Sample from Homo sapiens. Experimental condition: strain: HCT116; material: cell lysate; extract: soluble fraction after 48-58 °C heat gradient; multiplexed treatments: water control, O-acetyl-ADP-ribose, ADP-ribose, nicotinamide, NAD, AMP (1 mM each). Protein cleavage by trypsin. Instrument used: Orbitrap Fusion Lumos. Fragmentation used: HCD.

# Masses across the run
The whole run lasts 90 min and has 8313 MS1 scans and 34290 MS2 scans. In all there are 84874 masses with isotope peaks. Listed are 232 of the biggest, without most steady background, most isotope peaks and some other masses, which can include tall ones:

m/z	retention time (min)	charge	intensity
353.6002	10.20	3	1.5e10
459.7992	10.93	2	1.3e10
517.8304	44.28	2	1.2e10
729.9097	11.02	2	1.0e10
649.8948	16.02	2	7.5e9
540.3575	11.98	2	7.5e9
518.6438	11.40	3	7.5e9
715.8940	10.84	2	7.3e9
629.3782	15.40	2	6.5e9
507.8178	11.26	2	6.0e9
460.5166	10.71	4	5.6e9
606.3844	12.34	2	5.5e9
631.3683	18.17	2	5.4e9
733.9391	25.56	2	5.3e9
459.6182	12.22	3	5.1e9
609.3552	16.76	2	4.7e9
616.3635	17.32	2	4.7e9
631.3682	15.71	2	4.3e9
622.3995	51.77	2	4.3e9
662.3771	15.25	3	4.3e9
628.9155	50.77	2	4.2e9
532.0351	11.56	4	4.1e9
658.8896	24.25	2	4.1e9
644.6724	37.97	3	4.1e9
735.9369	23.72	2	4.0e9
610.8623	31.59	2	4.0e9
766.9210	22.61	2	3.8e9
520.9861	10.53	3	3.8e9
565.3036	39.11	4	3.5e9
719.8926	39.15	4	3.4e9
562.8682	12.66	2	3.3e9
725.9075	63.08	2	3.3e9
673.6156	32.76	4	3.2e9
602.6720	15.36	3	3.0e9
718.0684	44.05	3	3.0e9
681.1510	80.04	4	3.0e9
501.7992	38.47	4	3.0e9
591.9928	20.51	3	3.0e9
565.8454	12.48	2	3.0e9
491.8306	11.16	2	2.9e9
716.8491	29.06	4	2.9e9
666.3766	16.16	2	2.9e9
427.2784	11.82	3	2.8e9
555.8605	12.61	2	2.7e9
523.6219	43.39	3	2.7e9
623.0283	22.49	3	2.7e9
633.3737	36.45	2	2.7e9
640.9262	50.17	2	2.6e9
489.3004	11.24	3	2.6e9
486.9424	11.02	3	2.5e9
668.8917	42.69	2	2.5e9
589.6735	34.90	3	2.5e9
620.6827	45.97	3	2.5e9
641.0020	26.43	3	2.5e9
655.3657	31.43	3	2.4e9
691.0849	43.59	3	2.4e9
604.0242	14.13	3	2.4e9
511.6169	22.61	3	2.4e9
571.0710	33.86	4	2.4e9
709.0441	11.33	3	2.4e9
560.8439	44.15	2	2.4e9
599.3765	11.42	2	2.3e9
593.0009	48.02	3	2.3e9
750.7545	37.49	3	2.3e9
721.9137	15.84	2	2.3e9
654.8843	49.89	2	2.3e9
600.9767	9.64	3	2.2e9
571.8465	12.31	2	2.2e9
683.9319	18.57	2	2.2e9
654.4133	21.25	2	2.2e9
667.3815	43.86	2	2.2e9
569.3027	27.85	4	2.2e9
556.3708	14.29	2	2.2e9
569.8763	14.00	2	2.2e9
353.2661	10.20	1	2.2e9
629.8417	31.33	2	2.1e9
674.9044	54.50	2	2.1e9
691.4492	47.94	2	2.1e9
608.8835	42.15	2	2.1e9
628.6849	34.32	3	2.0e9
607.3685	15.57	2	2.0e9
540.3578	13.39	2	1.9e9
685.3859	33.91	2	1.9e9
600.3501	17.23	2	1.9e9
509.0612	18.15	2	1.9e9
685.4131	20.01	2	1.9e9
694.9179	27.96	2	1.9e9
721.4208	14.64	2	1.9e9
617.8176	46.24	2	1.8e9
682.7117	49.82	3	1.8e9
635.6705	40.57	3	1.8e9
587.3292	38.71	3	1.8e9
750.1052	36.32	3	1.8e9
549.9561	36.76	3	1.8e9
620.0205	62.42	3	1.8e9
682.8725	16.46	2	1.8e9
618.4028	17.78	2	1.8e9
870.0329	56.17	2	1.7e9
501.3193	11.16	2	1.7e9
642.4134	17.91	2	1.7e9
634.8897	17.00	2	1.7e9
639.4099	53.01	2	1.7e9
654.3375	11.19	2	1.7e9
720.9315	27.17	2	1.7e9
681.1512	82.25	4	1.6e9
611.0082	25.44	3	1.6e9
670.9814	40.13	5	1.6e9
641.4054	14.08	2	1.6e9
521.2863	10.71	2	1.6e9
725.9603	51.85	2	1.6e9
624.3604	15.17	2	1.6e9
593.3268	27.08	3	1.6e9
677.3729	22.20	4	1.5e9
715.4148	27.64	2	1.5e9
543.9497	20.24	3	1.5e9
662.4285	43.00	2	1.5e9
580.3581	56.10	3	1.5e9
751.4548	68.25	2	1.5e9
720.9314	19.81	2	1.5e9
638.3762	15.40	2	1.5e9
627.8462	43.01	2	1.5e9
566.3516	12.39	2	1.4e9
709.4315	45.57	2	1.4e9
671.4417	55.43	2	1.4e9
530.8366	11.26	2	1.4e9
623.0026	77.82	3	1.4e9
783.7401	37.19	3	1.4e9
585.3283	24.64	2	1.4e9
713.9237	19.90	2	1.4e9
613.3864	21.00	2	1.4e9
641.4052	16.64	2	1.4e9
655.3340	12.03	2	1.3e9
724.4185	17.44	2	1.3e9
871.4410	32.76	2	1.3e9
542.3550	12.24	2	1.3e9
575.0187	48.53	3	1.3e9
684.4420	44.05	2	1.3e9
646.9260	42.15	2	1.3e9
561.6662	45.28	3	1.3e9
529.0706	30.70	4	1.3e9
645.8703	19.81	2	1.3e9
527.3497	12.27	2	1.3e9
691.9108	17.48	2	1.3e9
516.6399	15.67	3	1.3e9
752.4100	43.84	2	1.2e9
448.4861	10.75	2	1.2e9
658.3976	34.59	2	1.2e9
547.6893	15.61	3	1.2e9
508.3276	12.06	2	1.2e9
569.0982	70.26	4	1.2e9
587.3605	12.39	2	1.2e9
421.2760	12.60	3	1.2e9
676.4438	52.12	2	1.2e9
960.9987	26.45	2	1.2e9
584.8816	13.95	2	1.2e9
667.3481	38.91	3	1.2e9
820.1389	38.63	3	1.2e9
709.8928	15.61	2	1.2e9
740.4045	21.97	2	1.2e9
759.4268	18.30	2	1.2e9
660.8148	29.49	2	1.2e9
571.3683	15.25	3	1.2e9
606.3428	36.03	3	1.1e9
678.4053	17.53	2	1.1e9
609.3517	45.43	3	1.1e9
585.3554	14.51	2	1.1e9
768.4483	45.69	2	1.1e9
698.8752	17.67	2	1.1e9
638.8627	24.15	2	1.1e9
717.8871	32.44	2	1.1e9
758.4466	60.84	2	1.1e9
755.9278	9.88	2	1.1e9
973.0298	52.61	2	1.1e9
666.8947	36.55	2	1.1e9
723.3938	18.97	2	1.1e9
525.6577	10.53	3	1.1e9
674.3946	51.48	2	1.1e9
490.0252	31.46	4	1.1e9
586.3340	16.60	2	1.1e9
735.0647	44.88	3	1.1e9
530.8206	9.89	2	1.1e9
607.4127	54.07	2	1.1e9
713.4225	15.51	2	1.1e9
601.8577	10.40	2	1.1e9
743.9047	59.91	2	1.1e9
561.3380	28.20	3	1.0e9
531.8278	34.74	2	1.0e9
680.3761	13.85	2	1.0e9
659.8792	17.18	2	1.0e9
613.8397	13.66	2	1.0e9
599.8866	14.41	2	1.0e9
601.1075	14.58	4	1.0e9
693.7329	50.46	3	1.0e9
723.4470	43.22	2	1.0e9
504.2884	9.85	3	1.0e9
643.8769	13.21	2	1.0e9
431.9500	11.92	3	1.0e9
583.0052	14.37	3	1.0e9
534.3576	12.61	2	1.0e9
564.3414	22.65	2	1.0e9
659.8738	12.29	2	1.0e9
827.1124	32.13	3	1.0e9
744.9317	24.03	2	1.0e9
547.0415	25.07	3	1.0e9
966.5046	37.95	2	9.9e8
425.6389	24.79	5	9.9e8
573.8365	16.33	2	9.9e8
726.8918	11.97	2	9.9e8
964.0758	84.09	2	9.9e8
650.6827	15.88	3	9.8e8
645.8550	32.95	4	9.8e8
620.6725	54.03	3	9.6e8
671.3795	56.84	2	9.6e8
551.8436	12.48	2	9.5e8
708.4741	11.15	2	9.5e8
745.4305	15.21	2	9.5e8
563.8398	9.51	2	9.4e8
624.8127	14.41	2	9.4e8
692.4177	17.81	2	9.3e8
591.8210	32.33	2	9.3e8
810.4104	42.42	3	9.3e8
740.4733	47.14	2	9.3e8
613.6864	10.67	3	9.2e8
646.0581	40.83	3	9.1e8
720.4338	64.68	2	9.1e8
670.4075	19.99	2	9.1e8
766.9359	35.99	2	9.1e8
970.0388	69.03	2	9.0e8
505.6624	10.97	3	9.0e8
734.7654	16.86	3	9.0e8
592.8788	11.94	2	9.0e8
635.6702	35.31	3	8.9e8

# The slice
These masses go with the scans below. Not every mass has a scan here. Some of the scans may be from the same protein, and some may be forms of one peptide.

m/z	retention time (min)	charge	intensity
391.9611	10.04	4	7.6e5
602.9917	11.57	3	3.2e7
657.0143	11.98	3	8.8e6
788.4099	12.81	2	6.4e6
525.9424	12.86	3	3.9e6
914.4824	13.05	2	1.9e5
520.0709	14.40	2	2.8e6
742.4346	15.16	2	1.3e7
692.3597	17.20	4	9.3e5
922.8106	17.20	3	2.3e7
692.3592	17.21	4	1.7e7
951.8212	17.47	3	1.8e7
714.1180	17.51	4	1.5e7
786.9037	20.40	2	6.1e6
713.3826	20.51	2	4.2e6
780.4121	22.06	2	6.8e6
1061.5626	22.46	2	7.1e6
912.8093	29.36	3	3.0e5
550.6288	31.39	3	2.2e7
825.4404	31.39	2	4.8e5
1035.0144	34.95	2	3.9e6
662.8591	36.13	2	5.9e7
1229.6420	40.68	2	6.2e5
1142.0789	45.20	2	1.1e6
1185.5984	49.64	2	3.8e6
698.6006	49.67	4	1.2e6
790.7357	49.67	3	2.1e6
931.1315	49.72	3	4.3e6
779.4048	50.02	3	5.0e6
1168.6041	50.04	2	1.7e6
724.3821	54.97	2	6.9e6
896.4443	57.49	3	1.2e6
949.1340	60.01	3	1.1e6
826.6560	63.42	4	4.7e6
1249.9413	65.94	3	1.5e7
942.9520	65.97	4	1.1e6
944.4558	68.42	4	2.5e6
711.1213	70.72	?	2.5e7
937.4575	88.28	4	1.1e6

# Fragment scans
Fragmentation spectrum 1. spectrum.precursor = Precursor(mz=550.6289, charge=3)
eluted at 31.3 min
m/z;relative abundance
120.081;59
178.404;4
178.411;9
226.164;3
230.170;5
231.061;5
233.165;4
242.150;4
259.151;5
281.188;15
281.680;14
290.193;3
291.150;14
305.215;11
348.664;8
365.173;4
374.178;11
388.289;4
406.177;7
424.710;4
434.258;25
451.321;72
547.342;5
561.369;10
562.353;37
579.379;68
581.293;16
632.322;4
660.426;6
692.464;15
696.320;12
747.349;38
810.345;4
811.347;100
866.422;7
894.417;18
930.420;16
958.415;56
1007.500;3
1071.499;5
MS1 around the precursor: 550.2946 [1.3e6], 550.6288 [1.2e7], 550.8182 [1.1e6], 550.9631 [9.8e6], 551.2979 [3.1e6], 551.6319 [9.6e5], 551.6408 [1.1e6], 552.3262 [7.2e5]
Ions assigned: 451.321 = y1; 226.164 = y1++; 579.379 = y2; 290.193 = y2++; 692.464 = y3; 434.258 = b1; 581.293 = b2; 696.320 = b3; 811.347 = b4; 958.415 = b5; 1071.499 = b6; 561.369 = y2-H2O; 562.353 = y2-NH3; 281.680 = y2-NH3++; 632.322 = b3-CH4SO; 747.349 = b4-CH4SO; 894.417 = b5-CH4SO; 1007.500 = b6-CH4SO; 930.420 = a5; 231.061 = int(DD); 242.150 = int(LQ); 120.081 = imm(F); 305.215 = whole tag
Peptide call: [+304.2071]-EM[+15.9949]DDFLQK[+304.2071]
Match confidence: 0.99
Next best: nothing close
Protein: Phosphomannomutase 2 (PMM2, O15305)

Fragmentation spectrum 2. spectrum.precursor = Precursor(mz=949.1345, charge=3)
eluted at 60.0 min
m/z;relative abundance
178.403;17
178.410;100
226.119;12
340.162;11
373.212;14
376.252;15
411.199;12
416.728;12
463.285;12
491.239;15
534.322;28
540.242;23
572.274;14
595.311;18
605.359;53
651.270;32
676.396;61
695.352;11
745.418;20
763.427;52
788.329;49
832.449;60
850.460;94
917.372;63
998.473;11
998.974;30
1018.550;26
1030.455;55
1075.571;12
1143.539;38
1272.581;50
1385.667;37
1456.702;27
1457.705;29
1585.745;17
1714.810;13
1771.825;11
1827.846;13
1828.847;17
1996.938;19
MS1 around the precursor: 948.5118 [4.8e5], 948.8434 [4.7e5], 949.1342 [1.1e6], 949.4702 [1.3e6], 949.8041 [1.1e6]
Ions assigned: 491.239 = y4; 651.270 = y5; 788.329 = y6; 917.372 = y7; 1030.455 = y8; 1143.539 = y9; 572.274 = y9++; 1272.581 = y10; 1385.667 = y11; 1456.702 = y12; 1585.745 = y13; 1827.846 = y17; 998.473 = y19++; 376.252 = b1; 463.285 = b2; 534.322 = b3; 605.359 = b4; 676.396 = b5; 763.427 = b6; 850.460 = b7; 1018.550 = b9; 1075.571 = b10; 745.418 = b6-H2O; 832.449 = b7-H2O; 226.119 = int(PAG); 340.162 = int(PAGGG); 411.199 = int(PAGGGA); 1457.705 = y12 isotope; 1828.847 = y17 isotope
Peptide call: [+304.2071]-ASAAASSPAGGGAEALELLEHC[+57.0215]GVC[+57.0215]R
Match confidence: 0.99
Next best: nothing close
Protein: Transcription intermediary factor 1-beta (TRIM28, Q13263)

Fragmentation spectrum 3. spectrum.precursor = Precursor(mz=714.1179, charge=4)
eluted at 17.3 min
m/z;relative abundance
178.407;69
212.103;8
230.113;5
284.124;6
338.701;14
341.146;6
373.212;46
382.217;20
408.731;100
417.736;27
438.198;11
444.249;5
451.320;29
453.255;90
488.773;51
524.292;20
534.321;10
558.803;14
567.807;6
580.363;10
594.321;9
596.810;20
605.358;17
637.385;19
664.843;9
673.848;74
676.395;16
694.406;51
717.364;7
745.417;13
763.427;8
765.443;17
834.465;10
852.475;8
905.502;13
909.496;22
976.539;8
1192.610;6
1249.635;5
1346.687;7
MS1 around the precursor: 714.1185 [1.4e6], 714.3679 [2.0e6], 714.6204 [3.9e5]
Ions assigned: 451.320 = y1; 580.363 = y2; 637.385 = y3; 694.406 = y4; 765.443 = y5; 852.475 = y6; 909.496 = y7; 1192.610 = y10; 596.810 = y10++; 1249.635 = y11; 1346.687 = y12; 673.848 = y12++; 717.364 = y13++; 534.321 = b3; 605.358 = b4; 676.395 = b5; 763.427 = b6; 834.465 = b7; 905.502 = b8; 976.539 = b9; 338.701 = y4-H2O++; 417.736 = y6-H2O++; 664.843 = y12-H2O++; 745.417 = b6-H2O; 212.103 = int(GPG); 230.113 = int(AAS); 284.124 = int(PGE); 341.146 = int(GPGE); 438.198 = int(PGPGE)
Peptide call: [+304.2071]-SAAAASAAAASAASGSPGPGEGSAGGEK[+304.2071]
Match confidence: 0.99
Next best: nothing close
Protein: Transcription intermediary factor 1-beta (TRIM28, Q13263)

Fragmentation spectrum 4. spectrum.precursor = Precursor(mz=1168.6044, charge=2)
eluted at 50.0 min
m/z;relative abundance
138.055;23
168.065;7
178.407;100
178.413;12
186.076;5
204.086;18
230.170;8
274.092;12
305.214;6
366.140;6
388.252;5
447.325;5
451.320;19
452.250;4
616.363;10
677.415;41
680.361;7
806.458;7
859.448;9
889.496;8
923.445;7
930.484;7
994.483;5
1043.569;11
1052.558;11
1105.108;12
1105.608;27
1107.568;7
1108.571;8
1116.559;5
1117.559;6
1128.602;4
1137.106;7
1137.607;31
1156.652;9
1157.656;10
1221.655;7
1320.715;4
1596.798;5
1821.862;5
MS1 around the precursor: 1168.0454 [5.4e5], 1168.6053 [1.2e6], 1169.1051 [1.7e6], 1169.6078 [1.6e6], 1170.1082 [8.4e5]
Ions assigned: 451.320 = y1; 677.415 = y3; 806.458 = y4; 1116.559 = y6; 452.250 = b1; 680.361 = b3; 923.445 = b6; 994.483 = b7; 1107.568 = b8; 889.496 = y5-CH4SO; 1052.558 = y6-CH4SO; 616.363 = b3-CH4SO; 859.448 = b6-CH4SO; 930.484 = b7-CH4SO; 1043.569 = b8-CH4SO; 1156.652 = b9-CH4SO; 305.214 = whole tag; 1108.571 = b8 isotope; 1117.559 = y6 isotope; 1157.656 = b9-CH4SO isotope
Peptide call: [+304.2071]-M[+15.9949]IDAGDALIYM[+15.9949]EPEK[+304.2071]
Match confidence: 0.99
Next best: nothing close
Protein: Leucine--tRNA ligase, cytoplasmic (LARS1, Q9P2J5)

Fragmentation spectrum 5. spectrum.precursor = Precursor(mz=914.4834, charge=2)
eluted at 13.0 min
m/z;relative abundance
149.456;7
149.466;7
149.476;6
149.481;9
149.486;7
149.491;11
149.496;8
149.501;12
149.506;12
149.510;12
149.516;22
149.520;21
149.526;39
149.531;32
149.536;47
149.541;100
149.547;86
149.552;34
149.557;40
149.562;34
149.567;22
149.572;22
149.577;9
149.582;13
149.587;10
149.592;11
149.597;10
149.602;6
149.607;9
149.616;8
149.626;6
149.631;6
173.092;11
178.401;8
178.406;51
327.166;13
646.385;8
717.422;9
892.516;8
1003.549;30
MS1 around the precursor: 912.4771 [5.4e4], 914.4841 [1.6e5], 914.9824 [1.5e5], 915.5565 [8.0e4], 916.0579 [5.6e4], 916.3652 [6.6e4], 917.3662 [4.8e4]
Ions assigned: 173.092 = y2; 646.385 = b5; 717.422 = b6; 1003.549 = b9
Peptide call: [+304.2071]-GAAAAATGQPGTAPAGTPG
Match confidence: 0.40
Next best: nothing close
Protein: Transcription intermediary factor 1-beta (TRIM28, Q13263), if the peptide is right

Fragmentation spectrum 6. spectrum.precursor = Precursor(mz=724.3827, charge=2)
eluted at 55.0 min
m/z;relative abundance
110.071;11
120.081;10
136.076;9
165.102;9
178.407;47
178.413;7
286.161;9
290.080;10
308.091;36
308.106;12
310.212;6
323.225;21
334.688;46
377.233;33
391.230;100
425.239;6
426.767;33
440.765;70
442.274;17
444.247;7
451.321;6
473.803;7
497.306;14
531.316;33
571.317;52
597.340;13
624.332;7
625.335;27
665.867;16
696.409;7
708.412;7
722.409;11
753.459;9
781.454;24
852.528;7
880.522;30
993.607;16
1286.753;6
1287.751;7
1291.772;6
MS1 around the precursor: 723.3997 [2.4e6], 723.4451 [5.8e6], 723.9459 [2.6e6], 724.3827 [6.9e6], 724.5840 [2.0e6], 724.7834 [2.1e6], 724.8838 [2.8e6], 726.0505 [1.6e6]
Ions assigned: 308.091 = y2; 442.274 = b1; 571.317 = b2; 781.454 = b4; 391.230 = b4++; 880.522 = b5; 440.765 = b5++; 993.607 = b6; 497.306 = b6++; 290.080 = y2-H2O; 753.459 = a4; 852.528 = a5; 308.106 = int(FC[+57.0215]); 310.212 = int(PLV); 110.071 = imm(H); 120.081 = imm(F)
Peptide call: [+304.2071]-HEPLVLFC[+57.0215]E
Match confidence: 0.99
Next best: nothing close
Protein: Transcription intermediary factor 1-beta (TRIM28, Q13263)

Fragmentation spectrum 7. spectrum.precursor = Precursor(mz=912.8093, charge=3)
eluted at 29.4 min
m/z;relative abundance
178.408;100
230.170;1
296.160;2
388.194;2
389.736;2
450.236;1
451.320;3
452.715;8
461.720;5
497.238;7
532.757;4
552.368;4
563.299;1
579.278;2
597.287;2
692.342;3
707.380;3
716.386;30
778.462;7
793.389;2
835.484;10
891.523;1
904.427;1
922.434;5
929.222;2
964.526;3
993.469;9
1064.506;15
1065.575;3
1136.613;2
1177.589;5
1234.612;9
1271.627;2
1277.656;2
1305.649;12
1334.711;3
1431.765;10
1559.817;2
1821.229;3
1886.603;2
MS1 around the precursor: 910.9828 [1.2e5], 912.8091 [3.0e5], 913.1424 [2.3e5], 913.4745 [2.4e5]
Ions assigned: 451.320 = y1; 552.368 = y2; 778.462 = y4; 389.736 = y4++; 835.484 = y5; 964.526 = y6; 1065.575 = y7; 1136.613 = y8; 1334.711 = y10; 1431.765 = y11; 716.386 = y11++; 1559.817 = y13; 563.299 = b2; 692.342 = b3; 793.389 = b4; 922.434 = b5; 993.469 = b6; 1064.506 = b7; 1177.589 = b8; 1234.612 = b9; 1305.649 = b10; 707.380 = y11-H2O++; 904.427 = b5-H2O; 1277.656 = a10; 296.160 = int(PPT); 597.287 = int(PPTATE)
Peptide call: [+304.2071]-EEETEAAIGAPPTATEGPETK[+304.2071]
Match confidence: 0.99
Next best: nothing close
Protein: Transcription intermediary factor 1-beta (TRIM28, Q13263)

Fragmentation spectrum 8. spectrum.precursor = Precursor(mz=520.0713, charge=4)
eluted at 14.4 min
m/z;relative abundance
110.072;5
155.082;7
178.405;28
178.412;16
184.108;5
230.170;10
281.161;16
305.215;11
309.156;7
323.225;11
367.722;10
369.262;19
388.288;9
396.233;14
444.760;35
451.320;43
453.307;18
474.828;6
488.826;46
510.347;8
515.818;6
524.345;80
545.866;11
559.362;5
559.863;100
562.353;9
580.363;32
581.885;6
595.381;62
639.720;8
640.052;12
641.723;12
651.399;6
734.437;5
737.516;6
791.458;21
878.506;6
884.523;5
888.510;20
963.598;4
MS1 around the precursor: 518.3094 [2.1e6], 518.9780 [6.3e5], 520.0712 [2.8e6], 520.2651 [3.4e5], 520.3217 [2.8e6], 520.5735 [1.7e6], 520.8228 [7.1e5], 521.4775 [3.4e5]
Ions assigned: 451.320 = y1; 580.363 = y2; 651.399 = y3; 734.437 = y4; 367.722 = y4++; 791.458 = y5; 396.233 = y5++; 888.510 = y6; 444.760 = y6++; 737.516 = b1; 369.262 = b1++; 453.307 = b3++; 488.826 = b4++; 524.345 = b5++; 559.863 = b6++; 595.381 = b7++; 562.353 = y2-H2O; 515.818 = p-NH3++++; 155.082 = int(PG); 309.156 = int(APGT[-18.0106]); 305.215 = whole tag
Peptide call: [+304.2071]-K[+304.2071]PAAAAAPGT[-18.0106]AEK[+304.2071]
Match confidence: 0.90
Next best: nothing close
Protein: Serpin H1 (SERPINH1, P50454)

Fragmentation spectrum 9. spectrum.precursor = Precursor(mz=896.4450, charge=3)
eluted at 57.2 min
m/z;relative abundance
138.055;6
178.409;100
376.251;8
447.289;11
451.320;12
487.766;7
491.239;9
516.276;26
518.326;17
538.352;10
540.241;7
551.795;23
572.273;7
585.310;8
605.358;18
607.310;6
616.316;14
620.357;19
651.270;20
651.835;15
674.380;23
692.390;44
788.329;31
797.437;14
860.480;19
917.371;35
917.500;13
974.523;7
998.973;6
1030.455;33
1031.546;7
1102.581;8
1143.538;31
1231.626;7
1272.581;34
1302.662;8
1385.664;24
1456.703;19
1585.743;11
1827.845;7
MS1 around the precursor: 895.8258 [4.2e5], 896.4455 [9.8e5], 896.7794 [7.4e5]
Against scan 2, this peptide measures about 158.07 Da lighter. Shared peaks include scan 2's y8, y9, y9++, y10, y11, y12, y13 and y17. Moved by the same mass: scan 2's b4 to 447.289 (b2 here), b5 to 518.326 (b3 here), b6 to 605.358 (b4 here), b7 to 692.390 (b5 here), b9 to 860.480 (b7 here).
Ions assigned: 491.239 = y4; 651.270 = y5; 788.329 = y6; 917.371 = y7; 1030.455 = y8; 1143.538 = y9; 572.273 = y9++; 1272.581 = y10; 1385.664 = y11; 1456.703 = y12; 1585.743 = y13; 1827.845 = y17; 376.251 = b1; 447.289 = b2; 518.326 = b3; 605.358 = b4; 692.390 = b5; 860.480 = b7; 917.500 = b8; 974.523 = b9; 1031.546 = b10; 1102.581 = b11; 1231.626 = b12; 1302.662 = b13; 674.380 = b5-H2O
Peptide call: [+304.2071]-AAASSPAGGGAEALELLEHC[+57.0215]GVC[+57.0215]R
Match confidence: 0.99
Next best: nothing close
Protein: Transcription intermediary factor 1-beta (TRIM28, Q13263)

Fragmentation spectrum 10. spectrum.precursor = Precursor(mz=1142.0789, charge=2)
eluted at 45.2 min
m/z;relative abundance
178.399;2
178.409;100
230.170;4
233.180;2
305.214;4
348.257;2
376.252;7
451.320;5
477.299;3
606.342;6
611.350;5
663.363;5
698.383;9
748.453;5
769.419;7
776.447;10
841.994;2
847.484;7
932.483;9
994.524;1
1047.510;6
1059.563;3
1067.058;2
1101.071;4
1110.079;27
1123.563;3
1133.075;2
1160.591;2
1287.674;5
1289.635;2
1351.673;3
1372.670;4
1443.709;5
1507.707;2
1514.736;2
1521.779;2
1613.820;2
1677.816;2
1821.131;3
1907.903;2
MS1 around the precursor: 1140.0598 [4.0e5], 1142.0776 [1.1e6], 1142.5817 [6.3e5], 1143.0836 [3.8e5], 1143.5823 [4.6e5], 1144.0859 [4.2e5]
Ions assigned: 451.320 = y1; 611.350 = y2; 698.383 = y3; 769.419 = y4; 932.483 = y5; 1047.510 = y6; 1160.591 = y7; 1289.635 = y8; 1507.707 = y10; 1677.816 = y12; 1907.903 = y14; 376.252 = b1; 477.299 = b2; 606.342 = b3; 663.363 = b4; 776.447 = b5; 847.484 = b6; 994.524 = b7; 1123.563 = b8; 1351.673 = b10; 1514.736 = b11; 1372.670 = y9-CH4SO; 1443.709 = y10-CH4SO; 1613.820 = y12-CH4SO; 1059.563 = b8-CH4SO; 1287.674 = b10-CH4SO; 1521.779 = b12-CH4SO; 348.257 = a1; 748.453 = a5; 1110.079 = p-CH4SO++; 1133.075 = p-H2O++; 305.214 = whole tag
Peptide call: [+304.2071]-ATEGIAM[+15.9949]EIDYASC[+57.0215]K[+304.2071]
Match confidence: 0.99
Next best: nothing close
Protein: Paired amphipathic helix protein Sin3a (SIN3A, Q96ST3)

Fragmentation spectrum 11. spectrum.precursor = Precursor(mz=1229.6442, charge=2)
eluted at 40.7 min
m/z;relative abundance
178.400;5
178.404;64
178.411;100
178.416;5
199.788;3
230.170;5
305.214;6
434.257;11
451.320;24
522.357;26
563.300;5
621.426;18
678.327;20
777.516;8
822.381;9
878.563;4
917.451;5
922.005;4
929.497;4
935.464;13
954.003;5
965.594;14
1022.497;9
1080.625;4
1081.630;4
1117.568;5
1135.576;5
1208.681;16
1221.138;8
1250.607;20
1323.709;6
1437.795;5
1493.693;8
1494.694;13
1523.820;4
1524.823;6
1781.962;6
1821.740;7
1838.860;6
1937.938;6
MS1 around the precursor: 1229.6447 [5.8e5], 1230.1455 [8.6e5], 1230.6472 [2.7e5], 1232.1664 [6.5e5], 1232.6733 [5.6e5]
Ions assigned: 451.320 = y1; 522.357 = y2; 621.426 = y3; 777.516 = y5; 878.563 = y6; 965.594 = y7; 1080.625 = y8; 1208.681 = y10; 1323.709 = y11; 1523.820 = y13; 434.257 = b1; 563.300 = b2; 678.327 = b3; 822.381 = b5; 935.464 = b6; 1022.497 = b7; 1135.576 = b8; 1250.607 = b9; 1493.693 = b12; 917.451 = b6-H2O; 1117.568 = b8-H2O; 1221.138 = p-NH3++; 305.214 = whole tag; 1081.630 = y8 isotope; 1494.694 = b12 isotope; 1524.823 = y13 isotope
Peptide call: [+304.2071]-EEDGSLSLDGADSTGVVAK[+304.2071]
Match confidence: 0.99
Next best: nothing close
Protein: Transcription intermediary factor 1-beta (TRIM28, Q13263)

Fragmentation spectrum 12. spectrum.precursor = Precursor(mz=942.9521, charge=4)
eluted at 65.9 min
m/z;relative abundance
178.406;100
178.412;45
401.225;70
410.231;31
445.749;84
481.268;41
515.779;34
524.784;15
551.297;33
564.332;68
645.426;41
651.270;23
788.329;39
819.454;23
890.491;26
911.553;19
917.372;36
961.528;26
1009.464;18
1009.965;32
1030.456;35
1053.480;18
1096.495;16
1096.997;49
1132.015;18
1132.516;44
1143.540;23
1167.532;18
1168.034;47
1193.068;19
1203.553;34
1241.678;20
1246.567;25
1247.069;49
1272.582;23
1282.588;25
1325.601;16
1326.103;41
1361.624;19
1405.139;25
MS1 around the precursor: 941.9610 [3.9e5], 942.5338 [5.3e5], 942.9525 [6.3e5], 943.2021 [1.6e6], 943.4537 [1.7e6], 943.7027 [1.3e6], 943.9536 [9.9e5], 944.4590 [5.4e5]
Ions assigned: 651.270 = y5; 788.329 = y6; 917.372 = y7; 1030.456 = y8; 1143.540 = y9; 1272.582 = y10; 1009.464 = y19++; 1096.495 = y21++; 1132.015 = y22++; 1167.532 = y23++; 1246.567 = y25++; 1325.601 = y27++; 564.332 = b3; 819.454 = b6; 890.491 = b7; 961.528 = b8; 1009.965 = y19++ isotope; 1132.516 = y22++ isotope; 1168.034 = y23++ isotope; 1247.069 = y25++ isotope; 1326.103 = y27++ isotope
Peptide call: [+304.2071]-STAPSAAASASASAAASSPAGGGAEALELLEHC[+57.0215]GVC[+57.0215]R plus a sodium ion in place of a proton (+21.982 Da), site not determined
Match confidence: 0.40
Next best: nothing close
Protein: Transcription intermediary factor 1-beta (TRIM28, Q13263), if the peptide is right

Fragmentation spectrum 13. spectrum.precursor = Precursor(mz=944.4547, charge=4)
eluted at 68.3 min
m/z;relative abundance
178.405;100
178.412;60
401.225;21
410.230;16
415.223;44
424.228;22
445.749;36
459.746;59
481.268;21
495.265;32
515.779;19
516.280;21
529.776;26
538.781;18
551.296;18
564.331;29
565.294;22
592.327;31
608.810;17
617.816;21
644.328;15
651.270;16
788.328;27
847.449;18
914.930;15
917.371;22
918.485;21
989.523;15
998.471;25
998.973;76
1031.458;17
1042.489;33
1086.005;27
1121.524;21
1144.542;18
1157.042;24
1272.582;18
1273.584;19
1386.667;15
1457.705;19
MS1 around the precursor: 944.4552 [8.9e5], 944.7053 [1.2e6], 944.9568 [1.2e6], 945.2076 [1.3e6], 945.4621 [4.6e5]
Ions assigned: 651.270 = y5; 788.328 = y6; 917.371 = y7; 1272.582 = y10; 998.471 = y19++; 564.331 = b3; 847.449 = b6; 918.485 = b7; 989.523 = b8; 1273.584 = y10 isotope
Peptide call: [+304.2071]-STAPS[+27.9949]AAASASASAAASSPAGGGAEALELLEHC[+57.0215]GVC[+57.0215]R
Match confidence: 0.15
Next best: [+304.2071]-S[+27.9949]TAPSAAASASASAAASSPAGGGAEALELLEHC[+57.0215]GVC[+57.0215]R [0.15]; [+304.2071]-ST[+27.9949]APSAAASASASAAASSPAGGGAEALELLEHC[+57.0215]GVC[+57.0215]R [0.10]
Positional isomers that this scan does not fully resolve.
Protein: Transcription intermediary factor 1-beta (TRIM28, Q13263), if the peptide is right

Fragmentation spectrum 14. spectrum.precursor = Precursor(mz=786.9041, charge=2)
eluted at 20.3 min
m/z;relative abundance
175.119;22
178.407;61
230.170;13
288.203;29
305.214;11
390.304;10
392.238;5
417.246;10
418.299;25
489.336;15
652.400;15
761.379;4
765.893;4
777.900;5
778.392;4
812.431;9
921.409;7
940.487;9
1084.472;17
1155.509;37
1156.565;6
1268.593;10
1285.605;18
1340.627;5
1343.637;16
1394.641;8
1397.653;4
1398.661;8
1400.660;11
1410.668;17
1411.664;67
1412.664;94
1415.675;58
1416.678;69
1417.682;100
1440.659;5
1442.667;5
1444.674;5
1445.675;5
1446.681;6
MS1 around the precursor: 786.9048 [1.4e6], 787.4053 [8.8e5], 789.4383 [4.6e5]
Ions assigned: 175.119 = y1; 288.203 = y2; 417.246 = y3; 761.379 = y6; 921.409 = y7; 1084.472 = y8; 1155.509 = y9; 418.299 = b1; 489.336 = b2; 652.400 = b3; 812.431 = b4; 940.487 = b5; 1156.565 = b7; 1285.605 = b8; 390.304 = a1; 777.900 = p-H2O++; 778.392 = p-NH3++; 305.214 = whole tag
Peptide call: [+304.2071]-LAYC[+57.0215]QSEELR
Match confidence: 0.99
Next best: nothing close
Protein: DNA primase large subunit (PRIM2, P49643)

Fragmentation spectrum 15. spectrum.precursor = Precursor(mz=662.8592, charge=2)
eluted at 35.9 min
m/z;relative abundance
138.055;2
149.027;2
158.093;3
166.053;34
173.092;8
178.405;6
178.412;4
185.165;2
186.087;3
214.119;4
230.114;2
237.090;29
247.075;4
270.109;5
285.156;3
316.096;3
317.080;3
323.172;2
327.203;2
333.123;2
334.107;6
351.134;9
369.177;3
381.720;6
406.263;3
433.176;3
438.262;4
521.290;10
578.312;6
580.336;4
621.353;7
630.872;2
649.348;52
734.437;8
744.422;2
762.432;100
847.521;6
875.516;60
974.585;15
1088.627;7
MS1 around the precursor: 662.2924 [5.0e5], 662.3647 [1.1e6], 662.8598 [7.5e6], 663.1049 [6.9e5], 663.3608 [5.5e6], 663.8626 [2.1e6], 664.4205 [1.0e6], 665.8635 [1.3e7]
Ions assigned: 166.053 = y1; 237.090 = y2; 351.134 = y3; 406.263 = b1; 521.290 = b2; 578.312 = b3; 649.348 = b4; 762.432 = b5; 875.516 = b6; 974.585 = b7; 1088.627 = b8; 173.092 = y2-CH4SO; 333.123 = y3-H2O; 334.107 = y3-NH3; 433.176 = y4-NH3; 744.422 = b5-H2O; 621.353 = a4; 734.437 = a5; 847.521 = a6; 158.093 = int(NA-CO); 186.087 = int(NA); 214.119 = int(VN); 285.156 = int(VNA); 327.203 = int(LVN)
Peptide call: [+304.2071]-TDGALLVNAM[+15.9949]
Match confidence: 0.99
Next best: nothing close
Protein: Serpin H1 (SERPINH1, P50454)

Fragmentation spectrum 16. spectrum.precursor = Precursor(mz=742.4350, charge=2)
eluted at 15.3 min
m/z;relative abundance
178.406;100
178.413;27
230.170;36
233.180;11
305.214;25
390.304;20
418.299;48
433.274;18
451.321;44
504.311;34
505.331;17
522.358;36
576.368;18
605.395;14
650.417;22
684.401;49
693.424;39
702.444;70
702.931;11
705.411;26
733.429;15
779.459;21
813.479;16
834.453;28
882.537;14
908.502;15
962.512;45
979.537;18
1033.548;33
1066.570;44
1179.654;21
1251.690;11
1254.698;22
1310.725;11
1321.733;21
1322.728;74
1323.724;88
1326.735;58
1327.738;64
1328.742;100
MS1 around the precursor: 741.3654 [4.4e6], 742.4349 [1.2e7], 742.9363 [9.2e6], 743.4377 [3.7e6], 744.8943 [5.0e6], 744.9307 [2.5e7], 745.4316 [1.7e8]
Ions assigned: 451.321 = y1; 522.358 = y2; 650.417 = y3; 779.459 = y4; 908.502 = y5; 979.537 = y6; 1066.570 = y7; 418.299 = b1; 505.331 = b2; 576.368 = b3; 705.411 = b4; 834.453 = b5; 962.512 = b6; 1033.548 = b7; 390.304 = a1; 733.429 = p-H2O++; 305.214 = whole tag
Peptide call: [+304.2071]-LSAEEQAK[+304.2071]
Match confidence: 0.99
Next best: nothing close
Protein: Paired amphipathic helix protein Sin3a (SIN3A, Q96ST3)

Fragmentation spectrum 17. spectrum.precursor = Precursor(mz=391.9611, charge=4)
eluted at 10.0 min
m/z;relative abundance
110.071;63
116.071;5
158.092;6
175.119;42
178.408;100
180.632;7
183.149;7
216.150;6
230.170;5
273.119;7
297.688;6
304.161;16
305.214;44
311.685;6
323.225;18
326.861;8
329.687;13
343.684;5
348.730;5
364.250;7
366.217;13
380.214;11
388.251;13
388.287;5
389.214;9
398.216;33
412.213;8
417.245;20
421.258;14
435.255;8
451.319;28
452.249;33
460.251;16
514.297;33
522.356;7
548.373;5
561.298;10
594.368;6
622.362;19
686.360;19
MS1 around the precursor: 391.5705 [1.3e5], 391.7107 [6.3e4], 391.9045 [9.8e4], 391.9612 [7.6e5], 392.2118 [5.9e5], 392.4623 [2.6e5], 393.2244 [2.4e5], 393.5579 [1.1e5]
Ions assigned: 175.119 = y1; 304.161 = y2; 417.245 = y3; 514.297 = y4; 452.249 = b1; 686.360 = b3; 343.684 = b3++; 412.213 = b4++; 158.092 = y1-NH3; 622.362 = b3-CH4SO; 110.071 = imm(H); 305.214 = whole tag
Peptide call: [+304.2071]-M[+15.9949]PHHVEPLER
Match confidence: 0.99
Next best: nothing close
Protein: Serpin H1 (SERPINH1, P50454)

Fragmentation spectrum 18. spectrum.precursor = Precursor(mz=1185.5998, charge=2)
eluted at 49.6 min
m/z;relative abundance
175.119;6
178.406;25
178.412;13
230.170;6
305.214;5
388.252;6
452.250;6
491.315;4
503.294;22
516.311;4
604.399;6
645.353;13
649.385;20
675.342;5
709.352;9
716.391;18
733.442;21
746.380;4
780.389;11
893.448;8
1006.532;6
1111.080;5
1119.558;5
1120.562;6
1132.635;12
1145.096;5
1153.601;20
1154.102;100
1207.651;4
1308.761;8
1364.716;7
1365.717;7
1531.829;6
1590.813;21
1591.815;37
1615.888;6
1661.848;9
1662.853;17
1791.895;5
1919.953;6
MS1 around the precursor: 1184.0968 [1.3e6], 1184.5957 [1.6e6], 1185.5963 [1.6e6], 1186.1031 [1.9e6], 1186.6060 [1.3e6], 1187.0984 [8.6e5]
Ions assigned: 175.119 = y1; 503.294 = y4; 675.342 = y6; 746.380 = y7; 893.448 = y8; 1006.532 = y9; 1364.716 = y13; 1590.813 = y15; 1661.848 = y16; 452.250 = b1; 709.352 = b3; 780.389 = b4; 516.311 = b2-CH4SO; 645.353 = b3-CH4SO; 716.391 = b4-CH4SO; 1153.601 = p-CH4SO++; 305.214 = whole tag; 1365.717 = y13 isotope; 1591.815 = y15 isotope; 1662.853 = y16 isotope
Peptide call: [+304.2071]-M[+15.9949]QEAPESATVIFAGDTNLR
Match confidence: 0.99
Next best: nothing close
Protein: Tyrosyl-DNA phosphodiesterase 2 (TDP2, O95551)

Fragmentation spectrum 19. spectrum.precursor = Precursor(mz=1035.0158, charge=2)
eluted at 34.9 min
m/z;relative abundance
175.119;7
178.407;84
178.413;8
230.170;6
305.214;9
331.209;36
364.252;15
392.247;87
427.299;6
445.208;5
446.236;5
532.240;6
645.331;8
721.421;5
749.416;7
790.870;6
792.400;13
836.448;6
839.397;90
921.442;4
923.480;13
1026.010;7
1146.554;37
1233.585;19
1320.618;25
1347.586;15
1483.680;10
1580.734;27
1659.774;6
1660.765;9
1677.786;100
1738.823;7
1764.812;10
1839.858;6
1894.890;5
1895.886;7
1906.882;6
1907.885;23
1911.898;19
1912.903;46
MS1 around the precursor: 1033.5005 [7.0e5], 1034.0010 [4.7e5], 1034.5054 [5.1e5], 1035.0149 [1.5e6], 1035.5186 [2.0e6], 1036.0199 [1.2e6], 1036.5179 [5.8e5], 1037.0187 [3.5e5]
Ions assigned: 175.119 = y1; 331.209 = y3; 446.236 = y4; 645.331 = y6; 792.400 = y7; 921.442 = y8; 1146.554 = y10; 1233.585 = y11; 1320.618 = y12; 1483.680 = y13; 1580.734 = y14; 790.870 = y14++; 1677.786 = y15; 839.397 = y15++; 392.247 = b1; 749.416 = b4; 836.448 = b5; 923.480 = b6; 1738.823 = b13; 1659.774 = y15-H2O; 1660.765 = y15-NH3; 364.252 = a1; 721.421 = a4; 1026.010 = p-H2O++; 445.208 = int(PPYS); 532.240 = int(PPYSS); 305.214 = whole tag
Peptide call: [+304.2071]-SPPYSSPQEFAQDVGR
Match confidence: 0.99
Next best: nothing close
Protein: Transcription intermediary factor 1-beta (TRIM28, Q13263)

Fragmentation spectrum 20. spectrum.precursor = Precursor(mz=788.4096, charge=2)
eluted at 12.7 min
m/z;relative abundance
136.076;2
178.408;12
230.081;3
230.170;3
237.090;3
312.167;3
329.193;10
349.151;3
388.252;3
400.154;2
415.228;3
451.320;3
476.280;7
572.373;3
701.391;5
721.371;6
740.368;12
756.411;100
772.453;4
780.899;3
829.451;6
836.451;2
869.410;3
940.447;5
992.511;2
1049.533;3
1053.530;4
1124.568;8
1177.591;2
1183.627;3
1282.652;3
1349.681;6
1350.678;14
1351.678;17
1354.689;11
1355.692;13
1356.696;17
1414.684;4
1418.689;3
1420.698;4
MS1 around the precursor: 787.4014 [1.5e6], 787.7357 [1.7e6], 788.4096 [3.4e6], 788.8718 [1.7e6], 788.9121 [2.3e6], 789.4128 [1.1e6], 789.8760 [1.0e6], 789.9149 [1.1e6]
Ions assigned: 329.193 = y3; 740.368 = y8; 869.410 = y9; 940.447 = y10; 1053.530 = y11; 1124.568 = y12; 836.451 = b5; 312.167 = y3-NH3; 572.373 = b3-CH4SO; 772.453 = b5-CH4SO; 1183.627 = b10-CH4SO; 756.411 = p-CH4SO++
Peptide call: [+304.2071]-M[+15.9949]ALAEGPGAEGPR
Match confidence: 0.90
Next best: nothing close
Protein: Transcription intermediary factor 1-beta (TRIM28, Q13263)

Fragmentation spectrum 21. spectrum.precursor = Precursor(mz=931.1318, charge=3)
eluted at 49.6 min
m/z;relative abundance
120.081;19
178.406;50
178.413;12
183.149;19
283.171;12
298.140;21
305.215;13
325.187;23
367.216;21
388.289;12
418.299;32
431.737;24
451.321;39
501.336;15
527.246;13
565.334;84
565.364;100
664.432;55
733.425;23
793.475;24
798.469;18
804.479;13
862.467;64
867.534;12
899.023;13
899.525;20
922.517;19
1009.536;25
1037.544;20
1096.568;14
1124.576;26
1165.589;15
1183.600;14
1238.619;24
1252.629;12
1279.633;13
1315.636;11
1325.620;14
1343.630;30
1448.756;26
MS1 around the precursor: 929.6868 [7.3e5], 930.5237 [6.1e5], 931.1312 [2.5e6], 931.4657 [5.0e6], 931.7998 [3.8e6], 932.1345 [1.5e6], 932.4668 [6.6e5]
Ions assigned: 451.321 = y1; 565.364 = y2; 664.432 = y3; 793.475 = y4; 922.517 = y5; 1037.544 = y6; 1124.576 = y7; 1238.619 = y8; 1448.756 = y10; 418.299 = b1; 565.334 = b2; 733.425 = b4; 862.467 = b5; 1009.536 = b6; 1096.568 = b7; 1183.600 = b8; 1343.630 = b9; 501.336 = b2-CH4SO; 798.469 = b5-CH4SO; 1165.589 = b8-H2O; 1279.633 = b9-CH4SO; 1325.620 = b9-H2O; 1315.636 = a9; 298.140 = int(PAE); 325.187 = int(PLN); 527.246 = int(PLNSD); 120.081 = imm(F); 305.215 = whole tag
Peptide call: [+304.2071]-IM[+15.9949]PAEFSSC[+57.0215]PLNSDEEVNK[+304.2071]
Match confidence: 0.99
Next best: nothing close
Protein: Ester hydrolase C11orf54 (C11orf54, Q9H0W9)

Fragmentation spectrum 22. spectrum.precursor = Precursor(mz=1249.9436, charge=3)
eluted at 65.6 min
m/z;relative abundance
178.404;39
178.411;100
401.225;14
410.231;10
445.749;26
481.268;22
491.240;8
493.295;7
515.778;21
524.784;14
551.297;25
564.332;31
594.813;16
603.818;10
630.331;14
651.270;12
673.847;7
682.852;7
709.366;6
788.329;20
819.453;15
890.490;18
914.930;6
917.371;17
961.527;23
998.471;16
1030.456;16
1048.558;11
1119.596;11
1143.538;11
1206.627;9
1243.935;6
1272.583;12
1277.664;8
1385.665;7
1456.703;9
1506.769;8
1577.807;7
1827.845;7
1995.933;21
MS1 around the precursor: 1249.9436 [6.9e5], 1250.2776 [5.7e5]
Ions assigned: 491.240 = y4; 651.270 = y5; 788.329 = y6; 917.371 = y7; 1030.456 = y8; 1143.538 = y9; 1272.583 = y10; 1385.665 = y11; 1456.703 = y12; 1827.845 = y17; 1995.933 = y19; 998.471 = y19++; 493.295 = b2; 564.332 = b3; 819.453 = b6; 890.490 = b7; 961.527 = b8; 1048.558 = b9; 1119.596 = b10; 1206.627 = b11; 1277.664 = b12; 1506.769 = b15; 1577.807 = b16; 1243.935 = p-NH3+++
Peptide call: [+304.2071]-STAPSAAASASASAAASSPAGGGAEALELLEHC[+57.0215]GVC[+57.0215]R at M+1
Match confidence: 0.99
Next best: nothing close
Protein: Transcription intermediary factor 1-beta (TRIM28, Q13263)

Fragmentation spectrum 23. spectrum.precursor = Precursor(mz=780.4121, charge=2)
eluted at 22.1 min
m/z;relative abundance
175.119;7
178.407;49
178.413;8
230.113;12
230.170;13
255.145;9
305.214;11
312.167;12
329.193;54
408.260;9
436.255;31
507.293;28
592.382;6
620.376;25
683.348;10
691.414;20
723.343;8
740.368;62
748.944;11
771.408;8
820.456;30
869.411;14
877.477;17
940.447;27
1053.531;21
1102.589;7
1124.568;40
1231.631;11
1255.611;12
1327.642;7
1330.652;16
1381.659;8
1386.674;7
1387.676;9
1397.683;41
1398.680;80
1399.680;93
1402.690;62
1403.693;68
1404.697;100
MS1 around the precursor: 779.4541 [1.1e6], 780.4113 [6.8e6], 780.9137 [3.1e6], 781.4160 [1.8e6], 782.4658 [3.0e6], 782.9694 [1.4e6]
Relative to scan 20, this peptide measures about 15.99 Da lighter. The peaks in common include that scan's y3, y8, y9, y10, y11 and y12. Shifted by that mass: scan 20's b5 to 820.456.
Ions assigned: 175.119 = y1; 329.193 = y3; 683.348 = y7; 740.368 = y8; 869.411 = y9; 940.447 = y10; 1053.531 = y11; 1124.568 = y12; 436.255 = b1; 507.293 = b2; 620.376 = b3; 691.414 = b4; 820.456 = b5; 877.477 = b6; 1102.589 = b9; 1231.631 = b10; 255.145 = y2-NH3; 312.167 = y3-NH3; 723.343 = y8-NH3; 408.260 = a1; 592.382 = a3; 771.408 = p-H2O++; 305.214 = whole tag
Peptide call: [+304.2071]-MALAEGPGAEGPR
Match confidence: 0.99
Next best: nothing close
Protein: Transcription intermediary factor 1-beta (TRIM28, Q13263)

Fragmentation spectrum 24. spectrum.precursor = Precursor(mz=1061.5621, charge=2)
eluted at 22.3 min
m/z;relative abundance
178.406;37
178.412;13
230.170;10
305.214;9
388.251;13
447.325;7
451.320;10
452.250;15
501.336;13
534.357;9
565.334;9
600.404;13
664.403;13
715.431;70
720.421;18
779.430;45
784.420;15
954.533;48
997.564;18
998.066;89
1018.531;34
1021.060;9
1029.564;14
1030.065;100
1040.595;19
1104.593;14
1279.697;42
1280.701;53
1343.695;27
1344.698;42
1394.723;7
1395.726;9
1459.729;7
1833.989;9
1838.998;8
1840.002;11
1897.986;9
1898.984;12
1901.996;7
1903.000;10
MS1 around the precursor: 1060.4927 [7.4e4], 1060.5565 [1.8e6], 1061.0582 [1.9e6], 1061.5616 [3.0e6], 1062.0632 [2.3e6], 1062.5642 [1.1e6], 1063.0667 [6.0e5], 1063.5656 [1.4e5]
Ions assigned: 451.320 = y1; 784.420 = y4; 1018.531 = y6; 1343.695 = y9; 452.250 = b1; 565.334 = b2; 664.403 = b3; 779.430 = b4; 1104.593 = b7; 1395.726 = b10; 534.357 = y2-CH4SO; 720.421 = y4-CH4SO; 954.533 = y6-CH4SO; 1279.697 = y9-CH4SO; 1394.723 = y10-CH4SO; 501.336 = b2-CH4SO; 600.404 = b3-CH4SO; 715.431 = b4-CH4SO; 1040.595 = b7-CH4SO; 1029.564 = p-CH4SO++; 305.214 = whole tag; 1280.701 = y9-CH4SO isotope; 1344.698 = y9 isotope
Peptide call: [+304.2071]-M[+15.9949]IVDPVEPHGEM[+15.9949]K[+304.2071]
Match confidence: 0.99
Next best: nothing close
Protein: Transcription intermediary factor 1-beta (TRIM28, Q13263)

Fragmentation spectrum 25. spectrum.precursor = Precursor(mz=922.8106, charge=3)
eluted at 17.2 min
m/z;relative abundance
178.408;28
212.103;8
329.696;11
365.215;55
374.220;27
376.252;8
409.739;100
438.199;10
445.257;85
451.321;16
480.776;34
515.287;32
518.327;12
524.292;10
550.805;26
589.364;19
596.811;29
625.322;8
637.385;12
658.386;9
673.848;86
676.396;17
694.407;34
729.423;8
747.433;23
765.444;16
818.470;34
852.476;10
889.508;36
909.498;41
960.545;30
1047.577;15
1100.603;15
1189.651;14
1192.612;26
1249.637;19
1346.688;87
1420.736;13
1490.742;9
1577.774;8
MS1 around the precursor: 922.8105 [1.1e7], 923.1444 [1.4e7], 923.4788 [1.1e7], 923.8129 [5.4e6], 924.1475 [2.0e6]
Relative to scan 3, this peptide measures about 87.03 Da lighter. Shared peaks include scan 3's y5, y6, y7, y10, y10++, y11, y12 and y12++. Shifted by that mass: that scan's b4 to 518.327 (b3 here), b5 to 589.364 (b4 here), b6 to 676.396 (b5 here), b7 to 747.433 (b6 here), b8 to 818.470 (b7 here).
Ions assigned: 451.321 = y1; 637.385 = y3; 694.407 = y4; 765.444 = y5; 852.476 = y6; 909.498 = y7; 1192.612 = y10; 596.811 = y10++; 1249.637 = y11; 625.322 = y11++; 1346.688 = y12; 673.848 = y12++; 1490.742 = y14; 1577.774 = y15; 376.252 = b1; 518.327 = b3; 589.364 = b4; 676.396 = b5; 747.433 = b6; 818.470 = b7; 889.508 = b8; 960.545 = b9; 1047.577 = b10; 1189.651 = b12; 1420.736 = b15; 374.220 = y5-H2O++; 658.386 = b5-H2O; 729.423 = b6-H2O; 1100.603 = b11-H2O; 212.103 = int(GPG); 438.199 = int(PGPGE)
Peptide call: [+304.2071]-AAAASAAAASAASGSPGPGEGSAGGEK[+304.2071]
Match confidence: 0.99
Next best: nothing close
Protein: Transcription intermediary factor 1-beta (TRIM28, Q13263)

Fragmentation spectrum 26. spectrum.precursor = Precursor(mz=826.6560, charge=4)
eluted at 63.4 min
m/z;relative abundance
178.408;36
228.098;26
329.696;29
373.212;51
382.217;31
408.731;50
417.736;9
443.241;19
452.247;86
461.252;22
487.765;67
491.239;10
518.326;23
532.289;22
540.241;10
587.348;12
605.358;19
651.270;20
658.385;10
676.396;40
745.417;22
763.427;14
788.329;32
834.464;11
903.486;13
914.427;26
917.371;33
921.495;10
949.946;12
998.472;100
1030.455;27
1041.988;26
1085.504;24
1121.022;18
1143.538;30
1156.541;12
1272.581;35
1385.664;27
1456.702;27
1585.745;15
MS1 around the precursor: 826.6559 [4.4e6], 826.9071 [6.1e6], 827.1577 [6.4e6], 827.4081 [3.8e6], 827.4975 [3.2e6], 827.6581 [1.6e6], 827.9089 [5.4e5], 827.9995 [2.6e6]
Against scan 2, this peptide measures about 458.21 Da heavier. Shared peaks include scan 2's y7, y8, y9, y10, y11, y12, y13 and y19++. Moved by the same mass: that scan's b1 to 834.464 (b7 here), b2 to 921.495 (b8 here).
Ions assigned: 491.239 = y4; 651.270 = y5; 788.329 = y6; 917.371 = y7; 1030.455 = y8; 1143.538 = y9; 1272.581 = y10; 1385.664 = y11; 1456.702 = y12; 1585.745 = y13; 914.427 = y17++; 949.946 = y18++; 998.472 = y19++; 1041.988 = y20++; 1085.504 = y21++; 1121.022 = y22++; 1156.541 = y23++; 518.326 = b3; 605.358 = b4; 676.396 = b5; 763.427 = b6; 834.464 = b7; 921.495 = b8; 587.348 = b4-H2O; 658.385 = b5-H2O; 745.417 = b6-H2O; 903.486 = b8-H2O
Peptide call: [+304.2071]-AAASASASAAASSPAGGGAEALELLEHC[+57.0215]GVC[+57.0215]R
Match confidence: 0.99
Next best: nothing close
Protein: Transcription intermediary factor 1-beta (TRIM28, Q13263)

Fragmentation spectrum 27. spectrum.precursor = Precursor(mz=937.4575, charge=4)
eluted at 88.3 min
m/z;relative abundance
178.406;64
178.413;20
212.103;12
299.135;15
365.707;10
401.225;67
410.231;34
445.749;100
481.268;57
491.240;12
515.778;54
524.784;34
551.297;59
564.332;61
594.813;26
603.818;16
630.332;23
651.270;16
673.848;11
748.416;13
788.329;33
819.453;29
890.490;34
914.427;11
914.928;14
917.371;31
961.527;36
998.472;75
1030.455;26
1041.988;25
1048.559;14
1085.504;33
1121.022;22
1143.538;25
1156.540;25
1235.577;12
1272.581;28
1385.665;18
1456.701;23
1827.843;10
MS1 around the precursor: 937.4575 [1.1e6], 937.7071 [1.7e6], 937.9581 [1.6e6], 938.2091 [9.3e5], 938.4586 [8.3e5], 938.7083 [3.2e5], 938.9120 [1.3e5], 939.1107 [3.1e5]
Compared with scan 26, this peptide measures about 443.21 Da heavier. The peaks in common include that scan's y11, y12, y17++, y19++, y20++, y21++, y22++ and y23++. Moved by the same mass: scan 26's b3 to 961.527 (b8 here), b4 to 1048.559 (b9 here).
Ions assigned: 491.240 = y4; 651.270 = y5; 788.329 = y6; 917.371 = y7; 1030.455 = y8; 1143.538 = y9; 1272.581 = y10; 1385.665 = y11; 1456.701 = y12; 1827.843 = y17; 914.427 = y17++; 998.472 = y19++; 1041.988 = y20++; 1085.504 = y21++; 1121.022 = y22++; 1156.540 = y23++; 1235.577 = y25++; 564.332 = b3; 748.416 = b5; 819.453 = b6; 890.490 = b7; 961.527 = b8; 1048.559 = b9; 914.928 = y17++ isotope
Peptide call: [+304.2071]-STAPSAAASASASAAASSPAGGGAEALELLEHC[+57.0215]GVC[+57.0215]R
Match confidence: 0.99
Next best: nothing close
Protein: Transcription intermediary factor 1-beta (TRIM28, Q13263)

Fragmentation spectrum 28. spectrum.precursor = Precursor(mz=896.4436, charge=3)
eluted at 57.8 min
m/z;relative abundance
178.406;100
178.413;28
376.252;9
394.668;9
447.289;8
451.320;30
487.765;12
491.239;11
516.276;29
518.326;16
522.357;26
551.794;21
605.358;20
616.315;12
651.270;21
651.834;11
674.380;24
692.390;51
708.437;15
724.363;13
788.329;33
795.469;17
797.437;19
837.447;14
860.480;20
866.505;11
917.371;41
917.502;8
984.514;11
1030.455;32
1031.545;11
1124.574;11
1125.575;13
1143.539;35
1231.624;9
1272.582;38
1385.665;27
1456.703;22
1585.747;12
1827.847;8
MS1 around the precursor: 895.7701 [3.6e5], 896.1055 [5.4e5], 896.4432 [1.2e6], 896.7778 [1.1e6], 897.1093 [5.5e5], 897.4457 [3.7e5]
Same precursor as scan 9. Shared peaks include scan 9's y7, y8, y9, y10, y11, y12, y13 and y17.
Ions assigned: 491.239 = y4; 651.270 = y5; 788.329 = y6; 394.668 = y6++; 917.371 = y7; 1030.455 = y8; 1143.539 = y9; 1272.582 = y10; 1385.665 = y11; 1456.703 = y12; 1585.747 = y13; 1827.847 = y17; 376.252 = b1; 447.289 = b2; 518.326 = b3; 605.358 = b4; 692.390 = b5; 860.480 = b7; 917.502 = b8; 1031.545 = b10; 1231.624 = b12; 674.380 = b5-H2O
Peptide call: [+304.2071]-AAASSPAGGGAEALELLEHC[+57.0215]GVC[+57.0215]R
Match confidence: 0.99
Next best: nothing close
Protein: Transcription intermediary factor 1-beta (TRIM28, Q13263)

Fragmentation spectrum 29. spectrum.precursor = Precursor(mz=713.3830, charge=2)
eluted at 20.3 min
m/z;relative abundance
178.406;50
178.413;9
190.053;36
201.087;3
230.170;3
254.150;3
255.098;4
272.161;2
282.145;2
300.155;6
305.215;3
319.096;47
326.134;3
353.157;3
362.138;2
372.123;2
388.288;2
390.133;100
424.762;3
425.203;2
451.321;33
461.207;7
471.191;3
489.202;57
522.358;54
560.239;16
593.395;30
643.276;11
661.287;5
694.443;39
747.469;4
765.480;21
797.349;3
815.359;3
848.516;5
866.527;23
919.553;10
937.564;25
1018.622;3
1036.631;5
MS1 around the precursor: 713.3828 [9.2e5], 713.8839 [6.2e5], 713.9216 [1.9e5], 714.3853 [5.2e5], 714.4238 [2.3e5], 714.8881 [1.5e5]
Ions assigned: 451.321 = y1; 522.358 = y2; 593.395 = y3; 694.443 = y4; 765.480 = y5; 866.527 = y6; 937.564 = y7; 1036.631 = y8; 190.053 = b1; 319.096 = b2; 390.133 = b3; 489.202 = b4; 560.239 = b5; 661.287 = b6; 747.469 = y5-H2O; 848.516 = y6-H2O; 424.762 = y6-H2O++; 919.553 = y7-H2O; 1018.622 = y8-H2O; 255.098 = b2-CH4SO; 326.134 = b3-CH4SO; 372.123 = b3-H2O; 425.203 = b4-CH4SO; 471.191 = b4-H2O; 643.276 = b6-H2O; 815.359 = b8-H2O; 362.138 = a3; 461.207 = a4; 201.087 = int(EA); 254.150 = int(VAT-H2O); 272.161 = int(VAT); 282.145 = int(EAV-H2O); 300.155 = int(EAV); 305.215 = whole tag
Peptide call: [+42.0106]-M[+15.9949]EAVATATAAK[+304.2071]
Match confidence: 0.99
Next best: nothing close
Protein: Coiled-coil domain-containing protein 97 (CCDC97, Q96F63)

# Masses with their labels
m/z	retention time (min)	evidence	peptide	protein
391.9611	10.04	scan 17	[+304.2071]-M[+15.9949]PHHVEPLER	SERPINH1
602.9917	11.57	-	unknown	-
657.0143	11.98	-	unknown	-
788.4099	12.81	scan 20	[+304.2071]-M[+15.9949]ALAEGPGAEGPR	TRIM28
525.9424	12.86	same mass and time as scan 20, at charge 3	[+304.2071]-M[+15.9949]ALAEGPGAEGPR	TRIM28
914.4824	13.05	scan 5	[+304.2071]-GAAAAATGQPGTAPAGTPG (only a guess)	TRIM28, if the peptide is right
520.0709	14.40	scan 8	[+304.2071]-K[+304.2071]PAAAAAPGT[-18.0106]AEK[+304.2071]	SERPINH1
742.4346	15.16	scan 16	[+304.2071]-LSAEEQAK[+304.2071]	SIN3A
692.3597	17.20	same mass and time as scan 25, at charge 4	[+304.2071]-AAAASAAAASAASGSPGPGEGSAGGEK[+304.2071]	TRIM28
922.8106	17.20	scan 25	[+304.2071]-AAAASAAAASAASGSPGPGEGSAGGEK[+304.2071]	TRIM28
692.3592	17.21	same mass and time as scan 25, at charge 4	[+304.2071]-AAAASAAAASAASGSPGPGEGSAGGEK[+304.2071]	TRIM28
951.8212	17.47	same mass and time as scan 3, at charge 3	[+304.2071]-SAAAASAAAASAASGSPGPGEGSAGGEK[+304.2071]	TRIM28
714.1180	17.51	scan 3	[+304.2071]-SAAAASAAAASAASGSPGPGEGSAGGEK[+304.2071]	TRIM28
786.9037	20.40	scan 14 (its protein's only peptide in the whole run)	[+304.2071]-LAYC[+57.0215]QSEELR	PRIM2 (rests on one peptide)
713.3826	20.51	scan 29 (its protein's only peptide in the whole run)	[+42.0106]-M[+15.9949]EAVATATAAK[+304.2071]	CCDC97 (rests on one peptide)
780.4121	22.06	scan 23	[+304.2071]-MALAEGPGAEGPR	TRIM28
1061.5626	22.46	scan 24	[+304.2071]-M[+15.9949]IVDPVEPHGEM[+15.9949]K[+304.2071]	TRIM28
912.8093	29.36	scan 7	[+304.2071]-EEETEAAIGAPPTATEGPETK[+304.2071]	TRIM28
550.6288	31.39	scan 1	[+304.2071]-EM[+15.9949]DDFLQK[+304.2071]	PMM2
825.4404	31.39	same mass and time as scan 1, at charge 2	[+304.2071]-EM[+15.9949]DDFLQK[+304.2071]	PMM2
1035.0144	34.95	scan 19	[+304.2071]-SPPYSSPQEFAQDVGR	TRIM28
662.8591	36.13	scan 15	[+304.2071]-TDGALLVNAM[+15.9949]	SERPINH1
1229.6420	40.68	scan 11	[+304.2071]-EEDGSLSLDGADSTGVVAK[+304.2071]	TRIM28
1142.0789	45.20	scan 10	[+304.2071]-ATEGIAM[+15.9949]EIDYASC[+57.0215]K[+304.2071]	SIN3A
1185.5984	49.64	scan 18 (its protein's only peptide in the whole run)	[+304.2071]-M[+15.9949]QEAPESATVIFAGDTNLR	TDP2 (rests on one peptide)
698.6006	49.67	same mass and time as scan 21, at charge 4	[+304.2071]-IM[+15.9949]PAEFSSC[+57.0215]PLNSDEEVNK[+304.2071]	C11orf54
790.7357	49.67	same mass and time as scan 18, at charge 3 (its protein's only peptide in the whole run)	[+304.2071]-M[+15.9949]QEAPESATVIFAGDTNLR	TDP2 (rests on one peptide)
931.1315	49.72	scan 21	[+304.2071]-IM[+15.9949]PAEFSSC[+57.0215]PLNSDEEVNK[+304.2071]	C11orf54
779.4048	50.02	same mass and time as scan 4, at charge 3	[+304.2071]-M[+15.9949]IDAGDALIYM[+15.9949]EPEK[+304.2071]	LARS1
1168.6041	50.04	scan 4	[+304.2071]-M[+15.9949]IDAGDALIYM[+15.9949]EPEK[+304.2071]	LARS1
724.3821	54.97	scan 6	[+304.2071]-HEPLVLFC[+57.0215]E	TRIM28
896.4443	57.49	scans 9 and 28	[+304.2071]-AAASSPAGGGAEALELLEHC[+57.0215]GVC[+57.0215]R	TRIM28
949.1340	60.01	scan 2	[+304.2071]-ASAAASSPAGGGAEALELLEHC[+57.0215]GVC[+57.0215]R	TRIM28
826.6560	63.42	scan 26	[+304.2071]-AAASASASAAASSPAGGGAEALELLEHC[+57.0215]GVC[+57.0215]R	TRIM28
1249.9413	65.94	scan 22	[+304.2071]-STAPSAAASASASAAASSPAGGGAEALELLEHC[+57.0215]GVC[+57.0215]R at M+1	TRIM28
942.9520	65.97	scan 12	[+304.2071]-STAPSAAASASASAAASSPAGGGAEALELLEHC[+57.0215]GVC[+57.0215]R, carrying a sodium ion in place of a proton (+21.982 Da) at an undetermined site (only a guess)	TRIM28, if the peptide is right
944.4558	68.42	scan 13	[+304.2071]-STAPS[+27.9949]AAASASASAAASSPAGGGAEALELLEHC[+57.0215]GVC[+57.0215]R (only a guess)	TRIM28, if the peptide is right
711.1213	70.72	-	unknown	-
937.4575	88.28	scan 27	[+304.2071]-STAPSAAASASASAAASSPAGGGAEALELLEHC[+57.0215]GVC[+57.0215]R	TRIM28

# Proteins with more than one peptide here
- Scans 2, 3, 6, 7, 9, 11, 19, 20, 22, 23, 24, 25, 26, 27 and 28: 12 peptides of Transcription intermediary factor 1-beta (TRIM28, Q13263). These scans cover residues 4-31, 33-69, 214-222, 378-390, 555-575, 579-591, 677-695 and 752-767 of its 835 residues. Scans 5, 12 and 13 may belong here too.
- Scans 8, 15 and 17: 3 peptides of Serpin H1 (SERPINH1, P50454). These scans cover residues 23-35, 195-204 and 271-280 of its 418 residues.
- Scans 10 and 16: 2 peptides of Paired amphipathic helix protein Sin3a (SIN3A, Q96ST3). These scans cover residues 538-552 and 643-650 of its 1273 residues.